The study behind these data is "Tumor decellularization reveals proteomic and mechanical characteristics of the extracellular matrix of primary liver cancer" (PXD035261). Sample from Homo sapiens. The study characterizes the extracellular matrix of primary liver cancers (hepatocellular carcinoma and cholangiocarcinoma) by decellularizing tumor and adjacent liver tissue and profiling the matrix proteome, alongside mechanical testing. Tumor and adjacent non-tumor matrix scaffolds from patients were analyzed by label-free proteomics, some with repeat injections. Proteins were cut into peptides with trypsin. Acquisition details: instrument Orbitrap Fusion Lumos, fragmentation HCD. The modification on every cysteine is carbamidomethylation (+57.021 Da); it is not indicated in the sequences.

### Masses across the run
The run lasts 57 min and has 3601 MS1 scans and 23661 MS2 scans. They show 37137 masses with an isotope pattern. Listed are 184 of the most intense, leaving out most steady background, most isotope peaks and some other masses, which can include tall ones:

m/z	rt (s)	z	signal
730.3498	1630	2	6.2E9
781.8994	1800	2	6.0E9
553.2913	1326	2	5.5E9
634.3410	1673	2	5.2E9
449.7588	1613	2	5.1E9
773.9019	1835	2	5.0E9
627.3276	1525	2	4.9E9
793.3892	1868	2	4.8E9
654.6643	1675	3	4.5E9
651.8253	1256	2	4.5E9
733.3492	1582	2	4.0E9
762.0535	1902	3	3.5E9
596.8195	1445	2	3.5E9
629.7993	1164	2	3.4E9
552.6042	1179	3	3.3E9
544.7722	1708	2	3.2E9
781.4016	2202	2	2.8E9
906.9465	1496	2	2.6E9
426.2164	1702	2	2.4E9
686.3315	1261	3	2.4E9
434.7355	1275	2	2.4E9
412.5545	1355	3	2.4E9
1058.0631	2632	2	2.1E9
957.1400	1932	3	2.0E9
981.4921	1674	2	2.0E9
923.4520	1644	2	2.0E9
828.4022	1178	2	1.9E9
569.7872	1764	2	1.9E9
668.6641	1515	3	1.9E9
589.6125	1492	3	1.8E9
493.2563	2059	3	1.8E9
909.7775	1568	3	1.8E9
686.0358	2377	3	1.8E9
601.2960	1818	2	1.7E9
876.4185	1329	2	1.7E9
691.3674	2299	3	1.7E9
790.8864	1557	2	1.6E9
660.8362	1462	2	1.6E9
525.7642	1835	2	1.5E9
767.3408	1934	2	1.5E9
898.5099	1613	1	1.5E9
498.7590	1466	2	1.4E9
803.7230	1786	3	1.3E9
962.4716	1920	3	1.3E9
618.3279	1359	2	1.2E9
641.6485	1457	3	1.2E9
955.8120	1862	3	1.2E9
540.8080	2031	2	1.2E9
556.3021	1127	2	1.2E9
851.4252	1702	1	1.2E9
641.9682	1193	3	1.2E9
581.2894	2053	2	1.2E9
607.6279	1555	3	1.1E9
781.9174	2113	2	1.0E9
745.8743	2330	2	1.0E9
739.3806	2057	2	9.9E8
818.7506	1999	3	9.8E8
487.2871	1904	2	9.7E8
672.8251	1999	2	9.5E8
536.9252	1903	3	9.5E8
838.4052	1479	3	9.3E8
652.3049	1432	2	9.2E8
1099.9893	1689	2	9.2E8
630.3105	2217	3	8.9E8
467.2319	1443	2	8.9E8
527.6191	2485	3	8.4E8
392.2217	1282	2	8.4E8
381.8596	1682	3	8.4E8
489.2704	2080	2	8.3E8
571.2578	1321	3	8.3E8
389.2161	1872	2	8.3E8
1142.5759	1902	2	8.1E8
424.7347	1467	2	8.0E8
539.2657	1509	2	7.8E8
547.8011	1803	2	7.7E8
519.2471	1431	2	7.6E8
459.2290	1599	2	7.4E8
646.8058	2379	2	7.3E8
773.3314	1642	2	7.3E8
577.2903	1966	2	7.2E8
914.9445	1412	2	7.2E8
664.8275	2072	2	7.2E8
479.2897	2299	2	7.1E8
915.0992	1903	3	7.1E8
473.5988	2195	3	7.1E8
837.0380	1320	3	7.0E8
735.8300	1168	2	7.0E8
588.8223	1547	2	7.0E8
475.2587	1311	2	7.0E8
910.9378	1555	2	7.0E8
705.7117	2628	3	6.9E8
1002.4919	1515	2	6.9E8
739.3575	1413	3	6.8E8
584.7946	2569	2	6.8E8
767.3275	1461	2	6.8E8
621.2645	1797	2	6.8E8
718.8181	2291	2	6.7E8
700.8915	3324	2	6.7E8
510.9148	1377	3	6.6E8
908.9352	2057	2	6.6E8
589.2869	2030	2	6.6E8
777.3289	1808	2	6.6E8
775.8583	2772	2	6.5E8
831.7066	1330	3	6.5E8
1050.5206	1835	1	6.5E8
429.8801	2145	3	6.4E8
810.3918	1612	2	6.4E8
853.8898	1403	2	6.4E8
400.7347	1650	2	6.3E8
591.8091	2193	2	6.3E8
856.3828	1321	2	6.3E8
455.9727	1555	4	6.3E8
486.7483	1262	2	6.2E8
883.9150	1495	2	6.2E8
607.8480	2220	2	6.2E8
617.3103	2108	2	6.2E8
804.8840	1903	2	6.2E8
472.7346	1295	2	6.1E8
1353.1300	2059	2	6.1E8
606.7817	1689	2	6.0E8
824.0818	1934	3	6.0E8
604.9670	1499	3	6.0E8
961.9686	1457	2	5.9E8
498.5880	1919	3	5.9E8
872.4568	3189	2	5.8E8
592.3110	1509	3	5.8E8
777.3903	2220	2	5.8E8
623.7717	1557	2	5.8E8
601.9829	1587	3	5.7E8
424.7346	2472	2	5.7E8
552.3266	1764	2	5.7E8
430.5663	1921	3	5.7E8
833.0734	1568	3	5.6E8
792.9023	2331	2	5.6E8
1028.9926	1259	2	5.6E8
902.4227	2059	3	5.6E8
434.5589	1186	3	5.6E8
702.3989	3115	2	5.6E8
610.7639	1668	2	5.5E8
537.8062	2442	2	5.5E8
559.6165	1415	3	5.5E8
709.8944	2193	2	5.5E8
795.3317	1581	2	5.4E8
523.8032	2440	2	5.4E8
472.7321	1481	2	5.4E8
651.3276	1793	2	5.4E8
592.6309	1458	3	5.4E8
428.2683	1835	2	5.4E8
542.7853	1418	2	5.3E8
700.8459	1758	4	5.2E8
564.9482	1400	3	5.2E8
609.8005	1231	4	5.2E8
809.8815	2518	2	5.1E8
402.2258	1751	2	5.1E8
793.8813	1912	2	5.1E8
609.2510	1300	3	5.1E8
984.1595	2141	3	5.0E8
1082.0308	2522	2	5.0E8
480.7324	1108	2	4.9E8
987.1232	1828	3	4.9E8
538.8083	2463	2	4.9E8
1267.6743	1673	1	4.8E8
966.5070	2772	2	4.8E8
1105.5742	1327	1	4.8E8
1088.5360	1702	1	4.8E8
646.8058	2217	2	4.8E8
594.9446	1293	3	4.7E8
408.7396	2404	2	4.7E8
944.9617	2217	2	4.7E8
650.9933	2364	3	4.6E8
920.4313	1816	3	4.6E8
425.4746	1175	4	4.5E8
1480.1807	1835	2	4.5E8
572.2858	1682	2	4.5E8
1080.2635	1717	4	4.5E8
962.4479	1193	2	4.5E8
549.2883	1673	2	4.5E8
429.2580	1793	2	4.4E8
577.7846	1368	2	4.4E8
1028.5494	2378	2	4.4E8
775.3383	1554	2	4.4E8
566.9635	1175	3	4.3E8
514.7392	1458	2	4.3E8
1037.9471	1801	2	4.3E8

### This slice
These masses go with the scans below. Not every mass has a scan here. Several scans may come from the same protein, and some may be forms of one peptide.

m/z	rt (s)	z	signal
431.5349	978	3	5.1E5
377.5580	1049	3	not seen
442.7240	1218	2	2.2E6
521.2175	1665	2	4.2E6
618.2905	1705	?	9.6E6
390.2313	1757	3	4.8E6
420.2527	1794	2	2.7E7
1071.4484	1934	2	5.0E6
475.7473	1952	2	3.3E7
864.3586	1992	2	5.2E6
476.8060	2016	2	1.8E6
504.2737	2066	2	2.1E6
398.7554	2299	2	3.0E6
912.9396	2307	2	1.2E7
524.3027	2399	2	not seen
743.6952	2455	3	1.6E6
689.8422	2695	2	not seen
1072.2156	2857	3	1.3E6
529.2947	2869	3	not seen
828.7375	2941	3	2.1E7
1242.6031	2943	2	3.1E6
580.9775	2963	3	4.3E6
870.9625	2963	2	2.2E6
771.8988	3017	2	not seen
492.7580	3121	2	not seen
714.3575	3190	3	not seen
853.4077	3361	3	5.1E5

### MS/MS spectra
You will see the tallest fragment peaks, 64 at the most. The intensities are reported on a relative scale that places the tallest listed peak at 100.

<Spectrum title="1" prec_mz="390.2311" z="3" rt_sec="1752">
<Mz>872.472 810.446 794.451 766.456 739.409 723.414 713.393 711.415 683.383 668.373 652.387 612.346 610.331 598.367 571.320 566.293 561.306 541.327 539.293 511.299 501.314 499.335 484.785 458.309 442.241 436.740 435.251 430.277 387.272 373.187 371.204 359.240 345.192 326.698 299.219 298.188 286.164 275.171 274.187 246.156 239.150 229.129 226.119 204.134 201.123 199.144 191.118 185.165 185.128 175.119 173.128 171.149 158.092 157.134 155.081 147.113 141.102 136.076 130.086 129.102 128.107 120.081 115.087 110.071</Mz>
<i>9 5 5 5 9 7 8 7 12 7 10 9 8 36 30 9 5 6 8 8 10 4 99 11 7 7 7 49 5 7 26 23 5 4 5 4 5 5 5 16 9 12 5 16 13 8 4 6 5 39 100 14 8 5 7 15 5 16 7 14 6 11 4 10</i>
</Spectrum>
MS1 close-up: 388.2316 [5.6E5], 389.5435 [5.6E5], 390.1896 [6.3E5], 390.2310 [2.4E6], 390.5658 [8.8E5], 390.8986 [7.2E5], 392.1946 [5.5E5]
Proposed peptide: SIVRDPAALAR
Confidence in the match: 99%
Next best: none close
Source protein: Galactose-3-O-sulfotransferase 4 (GAL3ST4, Q96RP7)
Marked peaks: int. AL-CO (157.134), y1-NH3 (158.092), a2 (173.128), y1 (175.119), int. AL (185.128), b2 (201.123), y2-NH3 (229.129), y2 (246.156), b5++ (286.164), y3 (359.240), int. VRD (371.204), y4 (430.277), y8++ (435.251), y9++ (484.785), y5 (501.314), y10++ (541.327), b5 (571.320), y6 (598.367), b6 (668.373), a7 (711.415), y7 (713.393), b7 (739.409), b8 (810.446)

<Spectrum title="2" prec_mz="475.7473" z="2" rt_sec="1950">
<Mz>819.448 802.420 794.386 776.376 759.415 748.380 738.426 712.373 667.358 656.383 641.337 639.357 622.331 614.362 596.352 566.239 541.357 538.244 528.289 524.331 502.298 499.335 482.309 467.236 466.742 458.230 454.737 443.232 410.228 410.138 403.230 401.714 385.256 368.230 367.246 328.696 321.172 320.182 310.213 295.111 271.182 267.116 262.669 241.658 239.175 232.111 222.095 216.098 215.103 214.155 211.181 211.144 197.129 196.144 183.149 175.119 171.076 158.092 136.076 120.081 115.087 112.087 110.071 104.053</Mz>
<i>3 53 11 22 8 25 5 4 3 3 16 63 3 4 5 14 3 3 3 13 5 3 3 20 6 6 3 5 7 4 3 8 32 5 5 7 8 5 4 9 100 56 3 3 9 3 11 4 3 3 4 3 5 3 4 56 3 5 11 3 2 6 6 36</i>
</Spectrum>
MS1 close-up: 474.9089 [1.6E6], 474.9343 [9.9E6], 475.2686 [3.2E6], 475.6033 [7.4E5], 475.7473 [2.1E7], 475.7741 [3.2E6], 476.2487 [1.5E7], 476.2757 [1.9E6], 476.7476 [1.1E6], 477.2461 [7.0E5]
Proposed peptide: FM[Oxidation]DRPIR
Confidence in the match: 50%
Next best: FM[Oxidation]RDPIR, 25%; something unlisted, 25%
The order of two neighbouring residues is in doubt.
Marked peaks (first sequence): imm. M (104.053), imm. R-NH3 (112.087), imm. F (120.081), y1-NH3 (158.092), y1 (175.119), int. PI-CO (183.149), int. PI (211.144), y4-NH3++ (262.669), a2 (267.116), y4++ (271.182), b2 (295.111), y5-NH3++ (320.182), y5++ (328.696), y3-H2O (367.246), y3-NH3 (368.230), y3 (385.256), b3 (410.138), p-H2O++ (466.742), p-NH3++ (467.236), y4-NH3 (524.331), a4 (538.244), y4 (541.357), b4 (566.239), y5-NH3 (639.357), y5 (656.383), b6-CH4SO (712.373), a6 (748.380), b6 (776.376)

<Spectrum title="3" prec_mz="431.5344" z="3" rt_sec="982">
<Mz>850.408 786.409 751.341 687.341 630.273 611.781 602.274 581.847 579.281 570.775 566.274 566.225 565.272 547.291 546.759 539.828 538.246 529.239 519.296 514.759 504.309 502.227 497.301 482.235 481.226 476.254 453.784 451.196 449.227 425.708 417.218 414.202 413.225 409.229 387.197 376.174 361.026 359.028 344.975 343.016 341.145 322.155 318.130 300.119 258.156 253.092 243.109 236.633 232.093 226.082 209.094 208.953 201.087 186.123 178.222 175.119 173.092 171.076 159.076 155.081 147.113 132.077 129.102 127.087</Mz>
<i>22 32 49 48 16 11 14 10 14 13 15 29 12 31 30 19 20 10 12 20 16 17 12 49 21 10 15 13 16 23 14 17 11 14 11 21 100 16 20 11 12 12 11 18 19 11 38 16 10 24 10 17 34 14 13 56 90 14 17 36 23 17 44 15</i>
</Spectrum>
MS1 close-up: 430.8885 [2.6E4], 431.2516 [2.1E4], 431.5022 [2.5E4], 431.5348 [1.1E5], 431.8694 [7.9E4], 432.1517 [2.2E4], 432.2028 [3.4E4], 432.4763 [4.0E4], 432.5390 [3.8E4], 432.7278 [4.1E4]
Proposed peptide: AENQVGKDEM[Oxidation]R
Confidence in the match: 99%
Next best: none close
Source protein: Matrix-remodeling-associated protein 5 (MXRA5, Q9NR99)
Marked peaks: a2 (173.092), y1 (175.119), b2 (201.087), y2-CH4SO (258.156), y2 (322.155), y6++ (376.174), y3-CH4SO (387.197), y7++ (425.708), y3 (451.196), y8-NH3++ (481.226), y4-CH4SO (502.227), y9-CH4SO++ (514.759), y9-NH3++ (538.246), y9++ (546.759), y4 (566.225), y10-H2O++ (602.274), y6-CH4SO (687.341), y6 (751.341), y7-CH4SO (786.409), y7 (850.408)

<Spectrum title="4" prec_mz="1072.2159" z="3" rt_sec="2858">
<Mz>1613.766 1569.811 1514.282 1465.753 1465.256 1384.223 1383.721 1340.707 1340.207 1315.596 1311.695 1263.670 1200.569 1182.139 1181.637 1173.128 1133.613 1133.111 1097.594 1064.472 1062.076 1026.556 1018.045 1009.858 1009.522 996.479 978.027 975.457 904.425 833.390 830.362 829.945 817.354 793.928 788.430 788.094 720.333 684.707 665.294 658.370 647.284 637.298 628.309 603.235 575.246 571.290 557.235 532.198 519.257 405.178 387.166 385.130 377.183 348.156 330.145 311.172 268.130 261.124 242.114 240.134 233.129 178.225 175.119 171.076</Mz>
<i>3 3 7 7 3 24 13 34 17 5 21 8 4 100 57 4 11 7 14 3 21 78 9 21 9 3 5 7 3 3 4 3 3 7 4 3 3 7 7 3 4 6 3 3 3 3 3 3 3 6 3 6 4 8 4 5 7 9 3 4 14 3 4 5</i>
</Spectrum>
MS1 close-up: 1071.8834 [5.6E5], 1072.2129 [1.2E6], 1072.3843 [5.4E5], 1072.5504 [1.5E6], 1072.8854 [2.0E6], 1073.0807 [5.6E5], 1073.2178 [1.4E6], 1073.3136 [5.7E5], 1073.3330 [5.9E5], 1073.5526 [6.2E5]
Proposed peptide: STPYSGPYPAAAPPLSAPNYPTISRPLICR
Confidence in the match: 90%
Next best: none close
Source protein: Fibulin-5 (FBLN5, Q9UBX5)
Marked peaks: b2-H2O (171.076), y1 (175.119), int. PY-CO (233.129), int. PAA (240.134), int. SGP (242.114), int. PY (261.124), b3-H2O (268.130), int. PAAA (311.172), int. PYS-H2O (330.145), int. PYS (348.156), int. PYSG (405.178), int. PYPAAA (571.290), b6-H2O (575.246), y5 (658.370), int. PYSGPY (665.294), y13++ (793.928), y17++ (978.027), y28+++ (1009.522), y28+++ isotope (1009.858), y18-NH3++ (1018.045), y18++ (1026.556), y19++ (1062.076), y20++ (1097.594), y21++ (1133.111), y21++ isotope (1133.613), y22-NH3++ (1173.128), y22++ (1181.637), y22++ isotope (1182.139), y24++ (1311.695), y25++ (1340.207), y25++ isotope (1340.707), y26++ (1383.721), y26++ isotope (1384.223), y27++ (1465.256), y27++ isotope (1465.753), y13-NH3 (1569.811)

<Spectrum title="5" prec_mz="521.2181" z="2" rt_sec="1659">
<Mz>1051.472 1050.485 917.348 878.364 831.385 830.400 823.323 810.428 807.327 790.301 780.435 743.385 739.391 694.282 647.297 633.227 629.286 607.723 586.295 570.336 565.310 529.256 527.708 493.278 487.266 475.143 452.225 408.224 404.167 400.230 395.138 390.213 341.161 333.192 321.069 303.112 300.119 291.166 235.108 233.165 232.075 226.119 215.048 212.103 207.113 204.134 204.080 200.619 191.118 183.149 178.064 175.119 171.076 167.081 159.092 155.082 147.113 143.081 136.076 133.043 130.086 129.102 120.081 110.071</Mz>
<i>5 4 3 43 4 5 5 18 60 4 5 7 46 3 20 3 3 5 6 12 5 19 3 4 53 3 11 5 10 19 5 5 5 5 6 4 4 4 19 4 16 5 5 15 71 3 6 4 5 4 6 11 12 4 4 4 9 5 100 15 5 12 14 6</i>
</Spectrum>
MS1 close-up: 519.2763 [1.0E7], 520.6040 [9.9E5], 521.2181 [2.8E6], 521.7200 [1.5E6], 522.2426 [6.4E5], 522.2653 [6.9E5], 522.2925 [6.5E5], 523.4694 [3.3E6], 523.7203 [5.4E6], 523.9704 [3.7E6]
Proposed peptide: YACCPGWK
Confidence in the match: 99%
Next best: none close
Source protein: Epidermal growth factor-like protein 7 (EGFL7, Q9UHF1)
Marked peaks: y1-H2O (129.102), y1-NH3 (130.086), imm. C(cam) (133.043), imm. Y (136.076), y1 (147.113), int. PG (155.082), imm. W (159.092), int. AC-CO (204.080), a2 (207.113), int. AC (232.075), b2 (235.108), int. CC (321.069), y2 (333.192), int. PGW (341.161), y3 (390.213), b3 (395.138), y6++ (404.167), int. CCPG (475.143), y4 (487.266), y5 (647.297), y6-NH3 (790.301), y6 (807.327), y7 (878.364)

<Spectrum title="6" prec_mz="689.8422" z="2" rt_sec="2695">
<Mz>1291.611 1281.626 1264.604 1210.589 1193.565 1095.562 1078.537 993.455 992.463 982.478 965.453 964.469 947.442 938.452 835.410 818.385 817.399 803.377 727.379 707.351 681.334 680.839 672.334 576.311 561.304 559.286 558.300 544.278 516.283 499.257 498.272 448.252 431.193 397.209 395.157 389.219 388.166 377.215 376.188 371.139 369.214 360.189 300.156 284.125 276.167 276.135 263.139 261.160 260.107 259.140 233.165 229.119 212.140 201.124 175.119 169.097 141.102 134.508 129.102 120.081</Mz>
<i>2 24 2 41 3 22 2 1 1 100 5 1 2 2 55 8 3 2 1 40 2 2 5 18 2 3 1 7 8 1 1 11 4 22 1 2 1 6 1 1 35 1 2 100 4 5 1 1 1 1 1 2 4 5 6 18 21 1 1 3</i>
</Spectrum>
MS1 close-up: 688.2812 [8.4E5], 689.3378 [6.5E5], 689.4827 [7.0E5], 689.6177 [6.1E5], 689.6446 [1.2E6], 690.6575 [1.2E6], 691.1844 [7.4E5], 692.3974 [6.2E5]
Proposed peptide: PADIFQMQATTR
Confidence in the match: 99%
Next best: none close
Source protein: Fibulin-5 (FBLN5, Q9UBX5)
Marked peaks: imm. F (120.081), a2 (141.102), b2 (169.097), y1 (175.119), int. DI-CO (201.124), int. DI (229.119), int. IF-CO (233.165), y2-NH3 (259.140), int. QM (260.107), int. IF (261.160), int. FQ (276.135), y2 (276.167), b3 (284.125), int. ADI (300.156), y3-NH3 (360.189), a4 (369.214), int. DIF (376.188), y3 (377.215), int. QMQ (388.166), int. IFQ (389.219), b4 (397.209), y4 (448.252), a5 (516.283), b5 (544.278), y5-H2O (558.300), y5-NH3 (559.286), y5 (576.311), b6 (672.334), p-H2O++ (680.839), p-NH3++ (681.334), y6 (707.351), b7 (803.377), y7-H2O (817.399), y7-NH3 (818.385), y7 (835.410), y8-H2O (964.469), y8-NH3 (965.453), y8 (982.478), y9-NH3 (1078.537), y9 (1095.562), y10-NH3 (1193.565), y10 (1210.589), y11-NH3 (1264.604), y11 (1281.626)

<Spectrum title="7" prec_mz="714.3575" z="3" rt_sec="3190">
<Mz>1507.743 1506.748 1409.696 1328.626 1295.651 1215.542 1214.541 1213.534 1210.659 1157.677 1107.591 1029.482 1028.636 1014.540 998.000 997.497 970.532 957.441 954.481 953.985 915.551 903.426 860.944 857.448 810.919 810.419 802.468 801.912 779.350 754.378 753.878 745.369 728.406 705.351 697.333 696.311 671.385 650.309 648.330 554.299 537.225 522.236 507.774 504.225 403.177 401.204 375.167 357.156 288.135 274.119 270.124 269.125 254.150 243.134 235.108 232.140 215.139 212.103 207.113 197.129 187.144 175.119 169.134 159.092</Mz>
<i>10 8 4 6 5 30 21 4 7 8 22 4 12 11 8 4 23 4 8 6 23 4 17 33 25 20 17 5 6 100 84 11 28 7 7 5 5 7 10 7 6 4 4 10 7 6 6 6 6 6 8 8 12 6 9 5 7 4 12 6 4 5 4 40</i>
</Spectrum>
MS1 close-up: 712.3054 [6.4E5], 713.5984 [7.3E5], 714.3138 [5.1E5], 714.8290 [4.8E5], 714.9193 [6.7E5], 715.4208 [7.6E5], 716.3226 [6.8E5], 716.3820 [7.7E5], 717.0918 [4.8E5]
Proposed peptide: FSWTLPNGMHLEGPQTLGR
Confidence in the match: 99%
Next best: none close
Source protein: Matrix-remodeling-associated protein 5 (MXRA5, Q9NR99)
Marked peaks: imm. W (159.092), y1 (175.119), int. TL-CO (187.144), int. TL-H2O (197.129), a2 (207.113), int. PN (212.103), int. TL (215.139), y2 (232.140), b2 (235.108), int. LE (243.134), int. PNG (269.125), int. WT-H2O (270.124), int. SW (274.119), int. WT (288.135), int. SWT-H2O (357.156), int. SWT (375.167), b3-H2O (403.177), b4-H2O (504.225), b4 (522.236), int. PNGMH (537.225), y10++ (554.299), y12++ (648.330), int. PNGMHL (650.309), y6 (671.385), y13++ (705.351), y7 (728.406), y14-NH3++ (745.369), y14++ (753.878), y14++ isotope (754.378), y15-NH3++ (801.912), y15++ (810.419), y15++ isotope (810.919), y8 (857.448), y16++ (860.944), y17++ (953.985), y17++ isotope (954.481), y9 (970.532), y18++ (997.497), y18++ isotope (998.000), y10 (1107.591), y12 (1295.651), y13 (1409.696), y14 (1506.748), y14 isotope (1507.743)

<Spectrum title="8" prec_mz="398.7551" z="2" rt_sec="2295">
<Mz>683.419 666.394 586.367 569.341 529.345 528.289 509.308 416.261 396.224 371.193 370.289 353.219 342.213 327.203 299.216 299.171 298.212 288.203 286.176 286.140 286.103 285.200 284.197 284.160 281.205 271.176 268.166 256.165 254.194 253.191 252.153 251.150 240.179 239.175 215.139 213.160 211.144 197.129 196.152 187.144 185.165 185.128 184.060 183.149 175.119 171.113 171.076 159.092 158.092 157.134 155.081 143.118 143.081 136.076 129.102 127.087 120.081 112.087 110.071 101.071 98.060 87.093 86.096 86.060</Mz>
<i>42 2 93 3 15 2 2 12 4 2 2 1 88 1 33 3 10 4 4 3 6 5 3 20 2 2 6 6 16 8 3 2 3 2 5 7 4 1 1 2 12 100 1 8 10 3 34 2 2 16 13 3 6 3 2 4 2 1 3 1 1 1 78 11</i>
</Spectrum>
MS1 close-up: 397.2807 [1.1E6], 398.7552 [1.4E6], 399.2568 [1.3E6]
Proposed peptide: LPGLQLR
Confidence in the match: 99%
Next best: none close
Source protein: Galactose-3-O-sulfotransferase 4 (GAL3ST4, Q96RP7)
Marked peaks: imm. L/I (86.096), imm. Q (101.071), imm. R-NH3 (112.087), int. PG-CO (127.087), int. GL-CO (143.118), int. PG (155.081), y1-NH3 (158.092), int. GL (171.113), y1 (175.119), a2 (183.149), b2 (211.144), b3 (268.166), y2-NH3 (271.176), y2 (288.203), int. GLQ (299.171), y6++ (342.213), int. PGLQ (396.224), y3 (416.261), b5 (509.308), y4 (529.345), y5-NH3 (569.341), y5 (586.367), y6-NH3 (666.394), y6 (683.419)

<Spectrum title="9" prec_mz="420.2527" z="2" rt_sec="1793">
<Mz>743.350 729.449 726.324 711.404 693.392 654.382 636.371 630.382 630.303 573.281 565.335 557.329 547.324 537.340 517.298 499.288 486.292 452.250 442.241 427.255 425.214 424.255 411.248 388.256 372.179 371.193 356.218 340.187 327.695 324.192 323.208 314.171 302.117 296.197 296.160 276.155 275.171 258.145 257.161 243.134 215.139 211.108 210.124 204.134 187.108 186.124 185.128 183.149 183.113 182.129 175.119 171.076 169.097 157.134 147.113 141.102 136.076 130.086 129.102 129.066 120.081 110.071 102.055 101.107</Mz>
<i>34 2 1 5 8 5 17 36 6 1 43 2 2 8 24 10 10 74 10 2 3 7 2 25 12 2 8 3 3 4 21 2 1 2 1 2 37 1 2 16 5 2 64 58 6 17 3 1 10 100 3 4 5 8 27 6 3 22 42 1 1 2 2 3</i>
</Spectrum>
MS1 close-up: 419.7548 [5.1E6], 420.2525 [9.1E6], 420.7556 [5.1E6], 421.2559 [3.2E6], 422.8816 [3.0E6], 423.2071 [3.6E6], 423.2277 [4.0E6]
Proposed peptide: [Gln->pyro-Glu]-QVLQIQK
Confidence in the match: 95%
Next best: none close
Source protein: GTP-binding protein 8 (GTPBP8, Q8N3Z3)
Marked peaks: imm. K (101.107), y1-H2O (129.102), y1-NH3 (130.086), y1 (147.113), a2 (183.113), b2 (211.108), y2-H2O (257.161), y2-NH3 (258.145), y2 (275.171), a3 (296.197), b3 (324.192), y3 (388.256), p-H2O++ (411.248), a4 (424.255), b4 (452.250), y4-NH3 (499.288), a5 (537.340), b5-H2O (547.324), b5 (565.335), b6 (693.392)

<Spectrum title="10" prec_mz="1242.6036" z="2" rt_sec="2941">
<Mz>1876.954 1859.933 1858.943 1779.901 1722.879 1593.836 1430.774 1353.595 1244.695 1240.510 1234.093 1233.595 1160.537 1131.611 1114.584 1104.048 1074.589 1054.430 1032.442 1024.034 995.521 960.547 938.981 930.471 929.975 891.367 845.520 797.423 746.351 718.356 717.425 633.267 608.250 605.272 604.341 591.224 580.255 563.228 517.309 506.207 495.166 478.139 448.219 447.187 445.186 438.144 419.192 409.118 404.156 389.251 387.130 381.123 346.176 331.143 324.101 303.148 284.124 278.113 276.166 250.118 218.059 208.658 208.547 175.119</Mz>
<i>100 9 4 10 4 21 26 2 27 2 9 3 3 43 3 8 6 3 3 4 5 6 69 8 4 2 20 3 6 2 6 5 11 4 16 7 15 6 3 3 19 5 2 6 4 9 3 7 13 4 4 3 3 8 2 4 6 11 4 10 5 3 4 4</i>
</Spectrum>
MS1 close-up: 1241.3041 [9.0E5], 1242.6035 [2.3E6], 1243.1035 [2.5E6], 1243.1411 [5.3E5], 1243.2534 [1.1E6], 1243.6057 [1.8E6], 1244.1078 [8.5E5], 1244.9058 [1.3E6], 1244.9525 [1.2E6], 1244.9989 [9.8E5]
Proposed peptide: NYCGLPGEYWLGNDKISQLTR
Confidence in the match: 99%
Next best: none close
Source protein: Fibrinogen beta chain (FGB, P02675)
Marked peaks: y1 (175.119), int. CG (218.059), a2 (250.118), y2 (276.166), b2 (278.113), int. PGE (284.124), int. YC (324.101), int. CGL (331.143), int. YCG (381.123), y3 (389.251), b3 (438.144), int. PGEY (447.187), b4-NH3 (478.139), b4 (495.166), y4 (517.309), a5 (580.255), b5-NH3 (591.224), y5 (604.341), b5 (608.250), int. PGEYW (633.267), y6 (717.425), int. PGEYWL (746.351), y13++ (797.423), y7 (845.520), b8 (891.367), y16-H2O++ (929.975), y16-NH3++ (930.471), y16++ (938.981), y8 (960.547), y17++ (995.521), y18++ (1024.034), b9 (1054.430), y9 (1074.589), y19++ (1104.048), y10-NH3 (1114.584), y10 (1131.611), p-H2O++ (1233.595), p-NH3++ (1234.093), b10 (1240.510), y11 (1244.695), b11 (1353.595), y12 (1430.774), y13 (1593.836), y14 (1722.879), y15 (1779.901), y16-H2O (1858.943), y16-NH3 (1859.933), y16 (1876.954)

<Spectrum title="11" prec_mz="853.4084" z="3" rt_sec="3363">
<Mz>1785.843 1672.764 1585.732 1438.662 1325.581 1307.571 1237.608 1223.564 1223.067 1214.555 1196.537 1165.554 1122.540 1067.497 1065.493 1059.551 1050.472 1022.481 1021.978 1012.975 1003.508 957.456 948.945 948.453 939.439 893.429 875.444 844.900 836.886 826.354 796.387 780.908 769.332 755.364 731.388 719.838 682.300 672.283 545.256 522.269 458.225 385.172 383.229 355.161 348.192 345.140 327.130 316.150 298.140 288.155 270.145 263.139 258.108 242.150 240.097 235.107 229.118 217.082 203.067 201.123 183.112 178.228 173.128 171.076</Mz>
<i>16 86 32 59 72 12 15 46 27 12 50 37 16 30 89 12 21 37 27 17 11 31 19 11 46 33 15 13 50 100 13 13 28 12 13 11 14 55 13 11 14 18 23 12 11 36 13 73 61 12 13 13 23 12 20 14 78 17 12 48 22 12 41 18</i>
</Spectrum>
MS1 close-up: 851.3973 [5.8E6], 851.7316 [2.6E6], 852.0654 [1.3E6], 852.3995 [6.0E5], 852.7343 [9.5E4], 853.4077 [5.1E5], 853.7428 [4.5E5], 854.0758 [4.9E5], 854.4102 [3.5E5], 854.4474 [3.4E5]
Proposed peptide: IDSLSEQISFLEEQLGSCSCKK
Confidence in the match: 99%
Next best: none close
Source protein: Epidermal growth factor-like protein 7 (EGFL7, Q9UHF1)
Marked peaks: a2 (201.123), int. DS (203.067), int. SE (217.082), b2 (229.118), int. SF (235.107), int. EQ-H2O (240.097), int. QI (242.150), int. EQ (258.108), a3 (288.155), b3-H2O (298.140), b3 (316.150), int. SEQ-H2O (327.130), int. SEQ (345.140), int. ISF (348.192), y6++ (385.172), int. LSEQ (458.225), y4 (522.269), y5 (682.300), y12++ (719.838), y6 (769.332), y7 (826.354), y14++ (836.886), y15++ (893.429), y8 (939.439), y16-H2O++ (948.453), y16-NH3++ (948.945), y16++ (957.456), y17-H2O++ (1012.975), y17++ (1021.978), y17++ isotope (1022.481), y9-NH3 (1050.472), y18++ (1065.493), y9 (1067.497), y20++ (1165.554), y10 (1196.537), y21-NH3++ (1214.555), y21++ (1223.067), y21++ isotope (1223.564), y11-H2O (1307.571), y11 (1325.581), y12 (1438.662), y13 (1585.732), y14 (1672.764), y15 (1785.843)

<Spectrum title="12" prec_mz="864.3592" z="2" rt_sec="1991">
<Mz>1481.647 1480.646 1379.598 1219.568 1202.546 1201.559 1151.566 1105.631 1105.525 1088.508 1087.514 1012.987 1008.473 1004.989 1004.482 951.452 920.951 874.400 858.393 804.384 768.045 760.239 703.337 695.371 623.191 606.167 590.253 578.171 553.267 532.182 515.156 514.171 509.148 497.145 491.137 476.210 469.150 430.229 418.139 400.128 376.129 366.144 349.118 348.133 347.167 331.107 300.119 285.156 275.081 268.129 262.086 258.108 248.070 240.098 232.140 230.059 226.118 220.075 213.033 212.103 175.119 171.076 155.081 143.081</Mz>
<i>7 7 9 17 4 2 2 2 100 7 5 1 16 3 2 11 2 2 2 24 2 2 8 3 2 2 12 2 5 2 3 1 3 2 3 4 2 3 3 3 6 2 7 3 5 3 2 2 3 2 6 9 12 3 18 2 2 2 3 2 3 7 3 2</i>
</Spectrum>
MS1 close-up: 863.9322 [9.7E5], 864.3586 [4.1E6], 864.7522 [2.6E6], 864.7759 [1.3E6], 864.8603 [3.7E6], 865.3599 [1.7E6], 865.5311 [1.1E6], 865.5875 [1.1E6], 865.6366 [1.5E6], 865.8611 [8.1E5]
Proposed peptide: SCTCNPGFTLNEDGR
Confidence in the match: 99%
Next best: none close
Source protein: Fibulin-5 (FBLN5, Q9UBX5)
Marked peaks: int. PG (155.081), y1 (175.119), int. NP (212.103), a2 (220.075), b2-H2O (230.059), y2 (232.140), b2 (248.070), int. CT (262.086), int. CN (275.081), b3-H2O (331.107), y3 (347.167), b3 (349.118), int. TCN (376.129), y4 (476.210), b4-H2O (491.137), b4 (509.148), y10++ (553.267), y5 (590.253), b5-NH3 (606.167), b5 (623.191), y6 (703.337), b7-NH3 (760.239), y7 (804.384), y8 (951.452), y9 (1008.473), y10-H2O (1087.514), y10-NH3 (1088.508), y10 (1105.525), y11-H2O (1201.559), y11-NH3 (1202.546), y11 (1219.568), y12 (1379.598), y13 (1480.646), y13 isotope (1481.647)

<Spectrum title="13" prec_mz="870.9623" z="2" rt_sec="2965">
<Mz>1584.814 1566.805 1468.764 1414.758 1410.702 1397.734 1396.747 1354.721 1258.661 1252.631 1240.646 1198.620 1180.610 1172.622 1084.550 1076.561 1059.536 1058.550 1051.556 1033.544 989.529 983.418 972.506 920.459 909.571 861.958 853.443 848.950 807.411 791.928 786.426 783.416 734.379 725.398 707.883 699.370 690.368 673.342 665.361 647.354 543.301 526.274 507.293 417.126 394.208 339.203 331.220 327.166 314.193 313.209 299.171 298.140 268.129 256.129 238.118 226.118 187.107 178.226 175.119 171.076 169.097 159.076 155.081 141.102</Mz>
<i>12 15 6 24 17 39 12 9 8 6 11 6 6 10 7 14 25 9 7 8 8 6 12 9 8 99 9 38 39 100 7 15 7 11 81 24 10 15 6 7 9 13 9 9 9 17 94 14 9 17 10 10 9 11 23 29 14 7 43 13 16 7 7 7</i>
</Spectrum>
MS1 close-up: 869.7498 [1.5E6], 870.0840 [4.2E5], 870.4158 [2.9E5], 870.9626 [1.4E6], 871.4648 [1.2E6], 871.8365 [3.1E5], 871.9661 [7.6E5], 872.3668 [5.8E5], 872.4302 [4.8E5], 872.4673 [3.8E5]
Proposed peptide: GTPAPQISWIFPDRR
Confidence in the match: 99%
Next best: none close
Source protein: Matrix-remodeling-associated protein 5 (MXRA5, Q9NR99)
Marked peaks: int. PA-CO (141.102), b2 (159.076), int. PA (169.097), y1 (175.119), int. PQ (226.118), b3-H2O (238.118), b3 (256.129), a4 (299.171), y2-H2O (313.209), y2-NH3 (314.193), b4 (327.166), y2 (331.220), int. PQI (339.203), int. PAPQ (394.208), int. PAPQI (507.293), y4-NH3 (526.274), y4 (543.301), b7-H2O (647.354), b7 (665.361), y5-NH3 (673.342), y5 (690.368), y11-NH3++ (699.370), y11++ (707.883), int. PQISWI (725.398), b8-H2O (734.379), y13-NH3++ (783.416), y6-NH3 (786.426), y13++ (791.928), p-H2O++ (861.958), b9-H2O (920.459), y7-NH3 (972.506), y7 (989.529), b10-H2O (1033.544), b10 (1051.556), y8-H2O (1058.550), y8-NH3 (1059.536), y8 (1076.561), y9-NH3 (1172.622), b11-H2O (1180.610), b11 (1198.620), y11-H2O (1396.747), y11-NH3 (1397.734), b13 (1410.702), y11 (1414.758), y12-NH3 (1468.764), b14 (1566.805)

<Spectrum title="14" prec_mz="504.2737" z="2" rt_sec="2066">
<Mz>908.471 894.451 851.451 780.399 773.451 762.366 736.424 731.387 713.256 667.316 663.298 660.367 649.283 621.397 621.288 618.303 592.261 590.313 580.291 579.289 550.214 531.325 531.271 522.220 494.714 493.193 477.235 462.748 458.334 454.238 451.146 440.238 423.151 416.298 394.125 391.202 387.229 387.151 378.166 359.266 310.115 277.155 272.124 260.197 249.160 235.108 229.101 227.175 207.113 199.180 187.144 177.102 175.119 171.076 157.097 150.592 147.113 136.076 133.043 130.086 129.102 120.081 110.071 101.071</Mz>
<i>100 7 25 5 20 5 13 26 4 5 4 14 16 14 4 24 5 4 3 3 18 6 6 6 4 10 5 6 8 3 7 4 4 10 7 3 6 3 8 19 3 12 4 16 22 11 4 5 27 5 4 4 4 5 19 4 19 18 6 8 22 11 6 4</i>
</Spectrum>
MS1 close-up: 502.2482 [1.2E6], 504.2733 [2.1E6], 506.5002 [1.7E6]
Proposed peptide: VGDDYVVLK
Confidence in the match: 99%
Next best: none close
Source protein: Matrix-remodeling-associated protein 5 (MXRA5, Q9NR99)
Marked peaks: a2 (129.102), y1-NH3 (130.086), imm. Y (136.076), y1 (147.113), b2 (157.097), y2 (260.197), b3 (272.124), y3 (359.266), int. DYV (378.166), b4 (387.151), int. DDY (394.125), int. GDDY (451.146), y4 (458.334), int. DYVV (477.235), int. DDYV (493.193), a5 (522.220), b5 (550.214), a6 (621.288), y5 (621.397), b6 (649.283), y6 (736.424), y7 (851.451), y8 (908.471)

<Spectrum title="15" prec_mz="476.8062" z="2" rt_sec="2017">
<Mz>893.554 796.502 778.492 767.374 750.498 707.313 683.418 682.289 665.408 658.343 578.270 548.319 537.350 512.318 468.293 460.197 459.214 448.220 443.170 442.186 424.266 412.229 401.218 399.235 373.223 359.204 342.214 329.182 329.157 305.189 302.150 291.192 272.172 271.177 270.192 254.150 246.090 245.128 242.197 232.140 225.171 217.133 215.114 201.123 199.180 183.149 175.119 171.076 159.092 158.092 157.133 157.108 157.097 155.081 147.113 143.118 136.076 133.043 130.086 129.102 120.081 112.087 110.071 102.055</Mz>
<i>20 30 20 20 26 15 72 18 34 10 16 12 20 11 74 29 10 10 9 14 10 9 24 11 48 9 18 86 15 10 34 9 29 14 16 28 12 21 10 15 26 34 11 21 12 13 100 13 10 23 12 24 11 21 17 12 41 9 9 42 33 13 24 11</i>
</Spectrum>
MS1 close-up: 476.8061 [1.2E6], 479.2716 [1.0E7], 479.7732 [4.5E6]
Against scan 8, this peptide measures about 156.10 Da heavier. The peaks in common include scan 8's y1, y6 and y6++. Shifted by that mass: that scan's b3 to 424.266 (b4 here), b5 to 665.408 (b6 here).
Proposed peptide: RLPGLQLR
Confidence in the match: 99%
Next best: none close
Source protein: Galactose-3-O-sulfotransferase 4 (GAL3ST4, Q96RP7)
Marked peaks: imm. R-NH3 (112.087), y1-H2O (157.108), y1-NH3 (158.092), y1 (175.119), a2 (242.197), b2 (270.192), y2-NH3 (271.177), y6++ (342.214), y3-NH3 (399.235), b4 (424.266), p-NH3++ (468.293), y4-NH3 (512.318), b5 (537.350), b6 (665.408), y6 (683.418), a7 (750.498), b7 (778.492), y7 (796.502)

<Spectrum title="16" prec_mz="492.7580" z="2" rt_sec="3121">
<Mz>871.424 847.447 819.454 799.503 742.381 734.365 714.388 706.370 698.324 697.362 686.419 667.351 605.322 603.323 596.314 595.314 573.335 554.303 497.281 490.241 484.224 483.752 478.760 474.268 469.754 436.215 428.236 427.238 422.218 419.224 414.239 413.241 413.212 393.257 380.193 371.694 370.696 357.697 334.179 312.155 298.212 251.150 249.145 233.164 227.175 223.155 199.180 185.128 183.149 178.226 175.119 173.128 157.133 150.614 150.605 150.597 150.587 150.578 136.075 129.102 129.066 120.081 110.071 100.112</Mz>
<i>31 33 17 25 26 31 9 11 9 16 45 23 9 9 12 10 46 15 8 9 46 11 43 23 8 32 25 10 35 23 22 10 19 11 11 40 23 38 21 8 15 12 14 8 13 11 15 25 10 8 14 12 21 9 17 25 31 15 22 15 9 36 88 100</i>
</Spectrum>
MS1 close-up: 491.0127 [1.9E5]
Proposed peptide: LHMEWIR
Confidence in the match: 40%
Next best: something unlisted, 60%
Source protein: Uncharacterized protein KIAA1614 (KIAA1614, Q5VZ46), if the peptide is right
Marked peaks: imm. H (110.071), y1 (175.119), a2 (223.155), b2 (251.150), y6++ (436.215), p-H2O++ (483.752), y4 (603.323), y5 (734.365), y6 (871.424)

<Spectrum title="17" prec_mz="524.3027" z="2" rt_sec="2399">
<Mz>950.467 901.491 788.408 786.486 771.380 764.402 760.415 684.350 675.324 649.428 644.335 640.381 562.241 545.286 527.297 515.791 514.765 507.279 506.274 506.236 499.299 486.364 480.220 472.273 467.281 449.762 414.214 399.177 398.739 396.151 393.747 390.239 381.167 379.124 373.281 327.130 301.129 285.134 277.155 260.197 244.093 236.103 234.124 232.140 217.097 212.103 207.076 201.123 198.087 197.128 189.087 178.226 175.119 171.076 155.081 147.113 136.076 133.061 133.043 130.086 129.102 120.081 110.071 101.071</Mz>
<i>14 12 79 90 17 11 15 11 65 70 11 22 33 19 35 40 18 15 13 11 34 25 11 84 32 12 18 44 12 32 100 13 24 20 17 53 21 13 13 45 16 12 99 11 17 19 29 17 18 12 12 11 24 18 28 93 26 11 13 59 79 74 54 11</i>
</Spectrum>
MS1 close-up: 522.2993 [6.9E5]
Proposed peptide: NFHYLLIK
Confidence in the match: 99%
Next best: none close
Source protein: C-C motif chemokine 19 (CCL19, Q99731)
Marked peaks: imm. H (110.071), imm. F (120.081), y1-H2O (129.102), y1-NH3 (130.086), imm. Y (136.076), y1 (147.113), a2 (234.124), y2 (260.197), int. YL (277.155), int. FH (285.134), int. HY (301.129), y3 (373.281), b3-H2O (381.167), int. YLL (390.239), y6++ (393.747), b3 (399.177), int. HYL (414.214), y7++ (467.281), y4 (486.364), p-NH3++ (515.791), int. HYLL (527.297), b4 (562.241), y5 (649.428), b5 (675.324), a6 (760.415), b6-NH3 (771.380), y6 (786.486), b6 (788.408), b7 (901.491)

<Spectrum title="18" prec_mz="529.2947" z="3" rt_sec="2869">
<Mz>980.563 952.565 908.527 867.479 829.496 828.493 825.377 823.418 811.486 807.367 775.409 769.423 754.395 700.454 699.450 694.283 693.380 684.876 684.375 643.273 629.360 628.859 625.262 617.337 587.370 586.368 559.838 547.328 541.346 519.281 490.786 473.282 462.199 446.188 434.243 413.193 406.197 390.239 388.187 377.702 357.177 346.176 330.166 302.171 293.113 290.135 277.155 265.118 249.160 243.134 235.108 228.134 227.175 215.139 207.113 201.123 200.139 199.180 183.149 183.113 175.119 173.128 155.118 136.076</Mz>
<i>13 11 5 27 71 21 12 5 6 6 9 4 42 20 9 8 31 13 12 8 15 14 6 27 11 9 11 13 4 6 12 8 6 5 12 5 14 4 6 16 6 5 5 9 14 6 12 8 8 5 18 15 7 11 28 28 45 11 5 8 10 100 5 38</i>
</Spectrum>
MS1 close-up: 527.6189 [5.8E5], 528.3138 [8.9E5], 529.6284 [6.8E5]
Proposed peptide: SLEYLLLHSNQLR
Confidence in the match: 99%
Next best: none close
Source protein: Podocan (PODN, Q7Z5L7)
Marked peaks: imm. Y (136.076), a2 (173.128), y1 (175.119), b2-H2O (183.113), int. LL-CO (199.180), b2 (201.123), int. LE-CO (215.139), int. LL (227.175), int. LE (243.134), int. YL-CO (249.160), int. EY-CO (265.118), int. YL (277.155), int. EY (293.113), a3 (302.171), b3 (330.166), y6++ (377.702), int. LEY-H2O (388.187), int. YLL (390.239), int. LEY (406.197), y7++ (434.243), y8++ (490.786), int. LEYL (519.281), y9++ (547.328), y5 (617.337), y10++ (628.859), y10++ isotope (629.360), y11-H2O++ (684.375), y11-H2O++ isotope (684.876), y11++ (693.380), y6 (754.395), y7 (867.479), y8 (980.563)

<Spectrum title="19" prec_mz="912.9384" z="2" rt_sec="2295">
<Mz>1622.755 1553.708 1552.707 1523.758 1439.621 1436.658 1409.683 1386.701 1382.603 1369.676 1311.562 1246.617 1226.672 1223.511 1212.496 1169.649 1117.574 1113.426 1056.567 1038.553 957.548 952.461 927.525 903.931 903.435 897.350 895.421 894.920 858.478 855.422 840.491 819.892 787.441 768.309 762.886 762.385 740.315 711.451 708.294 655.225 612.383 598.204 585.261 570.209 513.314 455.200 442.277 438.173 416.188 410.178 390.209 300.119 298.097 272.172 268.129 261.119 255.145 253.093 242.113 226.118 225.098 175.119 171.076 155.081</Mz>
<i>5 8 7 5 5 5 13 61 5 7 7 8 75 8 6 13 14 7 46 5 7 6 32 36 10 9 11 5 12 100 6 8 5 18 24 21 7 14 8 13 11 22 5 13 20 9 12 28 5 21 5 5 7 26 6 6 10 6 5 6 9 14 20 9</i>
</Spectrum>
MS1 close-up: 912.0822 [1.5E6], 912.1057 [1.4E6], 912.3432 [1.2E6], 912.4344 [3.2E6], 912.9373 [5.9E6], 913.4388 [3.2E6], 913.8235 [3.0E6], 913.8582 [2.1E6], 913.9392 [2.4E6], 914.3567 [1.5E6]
Proposed peptide: DSGRYECVAANLVGSAR
Confidence in the match: 99%
Next best: none close
Source protein: Matrix-remodeling-associated protein 5 (MXRA5, Q9NR99)
Marked peaks: y1 (175.119), y4 (390.209), b4 (416.188), b6 (708.294), y8 (787.441), y16++ (855.422), y9 (858.478), p-H2O++ (903.931), y10 (957.548), y11 (1117.574), b11 (1223.511), y12 (1246.617), y13 (1409.683)
Apparently also in the isolation window: GQDHCGIESEVVAGIPR/2 at m/z 912.44, with y2 (272.172), b4 (438.173), y4 (442.277), y5 (513.314), b5 (598.204), y6 (612.383), b6 (655.225), y7 (711.451), b7 (768.309), y8 (840.491), b8 (897.350), y9 (927.525), y10 (1056.567), b10 (1113.426), y11 (1169.649), b11 (1212.496), y12 (1226.672), b12 (1311.562), b13 (1382.603), y13 (1386.701), b14 (1439.621), y14 (1523.758), b15 (1552.707)

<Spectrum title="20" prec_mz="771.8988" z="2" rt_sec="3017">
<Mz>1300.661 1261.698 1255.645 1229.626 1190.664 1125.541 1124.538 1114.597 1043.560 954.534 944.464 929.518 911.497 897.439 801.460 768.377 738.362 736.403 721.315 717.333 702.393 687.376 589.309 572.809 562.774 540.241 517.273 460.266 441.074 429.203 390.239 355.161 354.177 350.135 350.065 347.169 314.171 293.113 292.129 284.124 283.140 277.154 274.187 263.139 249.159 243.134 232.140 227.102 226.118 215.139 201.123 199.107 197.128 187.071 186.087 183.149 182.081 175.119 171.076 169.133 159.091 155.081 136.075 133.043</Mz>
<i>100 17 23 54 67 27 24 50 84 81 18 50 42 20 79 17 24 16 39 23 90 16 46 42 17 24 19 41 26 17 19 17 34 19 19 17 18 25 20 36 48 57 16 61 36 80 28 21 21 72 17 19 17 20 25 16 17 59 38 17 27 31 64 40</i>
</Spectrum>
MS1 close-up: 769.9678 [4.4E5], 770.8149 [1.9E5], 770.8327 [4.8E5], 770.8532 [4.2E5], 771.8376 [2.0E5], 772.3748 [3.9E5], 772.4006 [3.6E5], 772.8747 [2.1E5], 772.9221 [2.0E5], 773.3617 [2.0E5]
Proposed peptide: LEADANQVLEWVR
Confidence in the match: 99%
Next best: none close
Source protein: Carbohydrate sulfotransferase 14 (CHST14, Q8NCH0)
Marked peaks: imm. W (159.091), y1 (175.119), int. AN (186.087), int. AD (187.071), a2 (215.139), b2 (243.134), y2 (274.187), b3 (314.171), y3 (460.266), y4 (589.309), y5 (702.393), y6 (801.460), y7 (929.518), y8 (1043.560), y9 (1114.597), y10 (1229.626), y11 (1300.661)

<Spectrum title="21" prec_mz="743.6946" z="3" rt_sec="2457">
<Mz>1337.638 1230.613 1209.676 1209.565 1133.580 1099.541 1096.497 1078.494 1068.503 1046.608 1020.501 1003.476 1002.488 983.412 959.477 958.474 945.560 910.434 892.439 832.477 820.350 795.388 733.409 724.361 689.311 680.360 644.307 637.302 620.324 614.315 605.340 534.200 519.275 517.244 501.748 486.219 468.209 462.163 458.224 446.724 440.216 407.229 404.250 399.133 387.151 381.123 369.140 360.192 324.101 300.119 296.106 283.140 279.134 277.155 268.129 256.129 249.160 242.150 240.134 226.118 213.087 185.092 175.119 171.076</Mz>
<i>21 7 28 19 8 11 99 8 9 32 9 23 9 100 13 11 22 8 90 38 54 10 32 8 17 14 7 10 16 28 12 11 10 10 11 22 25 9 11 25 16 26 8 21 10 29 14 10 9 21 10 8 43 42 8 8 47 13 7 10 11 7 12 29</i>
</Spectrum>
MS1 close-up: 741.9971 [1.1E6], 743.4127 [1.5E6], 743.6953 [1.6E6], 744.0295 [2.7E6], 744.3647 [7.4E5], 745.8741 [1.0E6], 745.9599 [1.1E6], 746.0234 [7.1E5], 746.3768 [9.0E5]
Proposed peptide: KGGETSEMYLIQPDSSVKPY
Confidence in the match: 99%
Next best: none close
Source protein: Fibrinogen beta chain (FGB, P02675)
Marked peaks: int. PD-CO (185.092), int. PD (213.087), b3-NH3 (226.118), int. IQ (242.150), int. YL-CO (249.160), int. YL (277.155), y2 (279.134), int. PDS (300.119), int. PDSS (387.151), y3 (407.229), y8++ (446.724), int. PDSSV (486.219), y9-H2O++ (501.748), int. PDSSVK (614.315), y6 (680.360), b7 (689.311), y7 (795.388), b8 (820.350), y8 (892.439), b9 (983.412), y9-H2O (1002.488), y9-NH3 (1003.476), y9 (1020.501), a10 (1068.503), b10-H2O (1078.494), b10 (1096.497), y10 (1133.580), b12 (1337.638)

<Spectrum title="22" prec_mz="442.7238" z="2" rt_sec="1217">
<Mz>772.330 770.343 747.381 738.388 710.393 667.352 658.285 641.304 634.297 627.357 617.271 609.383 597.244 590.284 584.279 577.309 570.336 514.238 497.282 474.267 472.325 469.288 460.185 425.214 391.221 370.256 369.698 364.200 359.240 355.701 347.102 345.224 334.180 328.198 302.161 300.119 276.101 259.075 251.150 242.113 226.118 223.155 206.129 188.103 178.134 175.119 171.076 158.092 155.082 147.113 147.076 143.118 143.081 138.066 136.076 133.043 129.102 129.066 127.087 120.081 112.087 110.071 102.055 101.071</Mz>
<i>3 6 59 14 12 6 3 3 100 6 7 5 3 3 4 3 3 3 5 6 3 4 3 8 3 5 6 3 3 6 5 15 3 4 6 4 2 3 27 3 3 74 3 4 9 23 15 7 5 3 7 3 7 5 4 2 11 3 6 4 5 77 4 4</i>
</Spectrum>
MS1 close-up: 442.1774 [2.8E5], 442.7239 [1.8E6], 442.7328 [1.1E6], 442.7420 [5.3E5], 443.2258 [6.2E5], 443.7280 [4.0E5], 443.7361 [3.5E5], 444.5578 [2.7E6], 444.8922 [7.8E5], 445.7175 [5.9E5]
Proposed peptide: HICEGLR
Confidence in the match: 99%
Next best: none close
Source protein: Carboxypeptidase Z (CPZ, Q66K79)
Marked peaks: imm. E (102.055), imm. H (110.071), imm. R-NH3 (112.087), imm. C(cam) (133.043), y1-NH3 (158.092), y1 (175.119), a2 (223.155), b2 (251.150), y3-NH3 (328.198), y3 (345.224), int. CEG (347.102), int. ICEG (460.185), y4 (474.267), b5 (597.244), y5-NH3 (617.271), y5 (634.297), y6 (747.381)

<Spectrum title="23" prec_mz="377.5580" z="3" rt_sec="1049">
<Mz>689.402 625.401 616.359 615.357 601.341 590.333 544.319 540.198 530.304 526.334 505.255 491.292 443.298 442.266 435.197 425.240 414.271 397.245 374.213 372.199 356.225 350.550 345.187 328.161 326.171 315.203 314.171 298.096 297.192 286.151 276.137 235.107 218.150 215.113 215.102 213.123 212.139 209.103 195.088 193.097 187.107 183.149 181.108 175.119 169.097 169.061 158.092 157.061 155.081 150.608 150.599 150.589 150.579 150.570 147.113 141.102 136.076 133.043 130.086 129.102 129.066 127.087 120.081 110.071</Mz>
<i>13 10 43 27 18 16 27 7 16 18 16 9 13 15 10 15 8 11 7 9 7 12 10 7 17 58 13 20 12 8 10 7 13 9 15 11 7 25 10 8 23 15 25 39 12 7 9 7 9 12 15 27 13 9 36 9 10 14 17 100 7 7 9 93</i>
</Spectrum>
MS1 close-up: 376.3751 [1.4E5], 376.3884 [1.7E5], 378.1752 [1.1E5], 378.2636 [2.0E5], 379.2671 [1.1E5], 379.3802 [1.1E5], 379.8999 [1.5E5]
Proposed peptide: KVDVVM[Oxidation]KPAK
Confidence in the match: 99%
Next best: none close
Source protein: Matrix-remodeling-associated protein 5 (MXRA5, Q9NR99)
Marked peaks: y1-H2O (129.102), y1-NH3 (130.086), y1 (147.113), b4-NH3++ (213.123), y2 (218.150), y3-H2O (297.192), int. VDV (314.171), y3 (315.203), b3-NH3 (326.171), p-CH4SO+++ (356.225), a4 (414.271), b4-NH3 (425.240), b4 (442.266), y4 (443.298), y5-CH4SO (526.334), y5 (590.333), y6-CH4SO (625.401), y6 (689.402)

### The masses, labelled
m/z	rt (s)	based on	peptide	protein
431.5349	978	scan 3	AENQVGKDEM[Oxidation]R	MXRA5
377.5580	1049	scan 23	KVDVVM[Oxidation]KPAK	MXRA5
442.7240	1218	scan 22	HICEGLR	CPZ
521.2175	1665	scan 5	YACCPGWK	EGFL7
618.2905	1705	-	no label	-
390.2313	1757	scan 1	SIVRDPAALAR	GAL3ST4
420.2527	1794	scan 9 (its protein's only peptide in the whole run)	[Gln->pyro-Glu]-QVLQIQK	GTPBP8 (rests on one peptide)
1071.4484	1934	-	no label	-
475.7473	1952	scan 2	FM[Oxidation]DRPIR (uncertain)	-
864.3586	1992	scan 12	SCTCNPGFTLNEDGR	FBLN5
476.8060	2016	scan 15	RLPGLQLR	GAL3ST4
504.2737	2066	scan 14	VGDDYVVLK	MXRA5
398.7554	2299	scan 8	LPGLQLR	GAL3ST4
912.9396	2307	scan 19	DSGRYECVAANLVGSAR	MXRA5
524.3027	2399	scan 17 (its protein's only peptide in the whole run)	NFHYLLIK	CCL19 (rests on one peptide)
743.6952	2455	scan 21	KGGETSEMYLIQPDSSVKPY	FGB
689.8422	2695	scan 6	PADIFQMQATTR	FBLN5
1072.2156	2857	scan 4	STPYSGPYPAAAPPLSAPNYPTISRPLICR	FBLN5
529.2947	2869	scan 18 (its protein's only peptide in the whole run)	SLEYLLLHSNQLR	PODN (rests on one peptide)
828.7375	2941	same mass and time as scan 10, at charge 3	NYCGLPGEYWLGNDKISQLTR	FGB
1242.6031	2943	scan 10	NYCGLPGEYWLGNDKISQLTR	FGB
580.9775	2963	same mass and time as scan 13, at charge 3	GTPAPQISWIFPDRR	MXRA5
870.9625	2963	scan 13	GTPAPQISWIFPDRR	MXRA5
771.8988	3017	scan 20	LEADANQVLEWVR	CHST14
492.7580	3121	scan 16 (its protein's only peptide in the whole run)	LHMEWIR (only a guess)	KIAA1614, if the peptide is right (rests on one peptide)
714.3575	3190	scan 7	FSWTLPNGMHLEGPQTLGR	MXRA5
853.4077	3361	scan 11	IDSLSEQISFLEEQLGSCSCKK	EGFL7

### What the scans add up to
- Scans 1, 8 and 15: 3 peptides of Galactose-3-O-sulfotransferase 4 (GAL3ST4, Q96RP7). These scans cover residues 42-49 and 156-166 of its 486 residues.
- Scans 3, 7, 13, 14, 19 and 23: 6 peptides of Matrix-remodeling-associated protein 5 (MXRA5, Q9NR99). These scans cover residues 1976-1990, 2116-2132, 2227-2244, 2326-2336 and 2669-2687 of its 2828 residues.
- Scans 4, 6 and 12: 3 peptides of Fibulin-5 (FBLN5, Q9UBX5). These scans cover residues 85-114, 189-203 and 362-373 of its 448 residues.
- Scans 5 and 11: 2 peptides of Epidermal growth factor-like protein 7 (EGFL7, Q9UHF1). These scans cover residues 86-93 and 250-271 of its 273 residues.
- Scans 10 and 21: 2 peptides of Fibrinogen beta chain (FGB, P02675). These scans cover residues 247-266 and 314-334 of its 491 residues.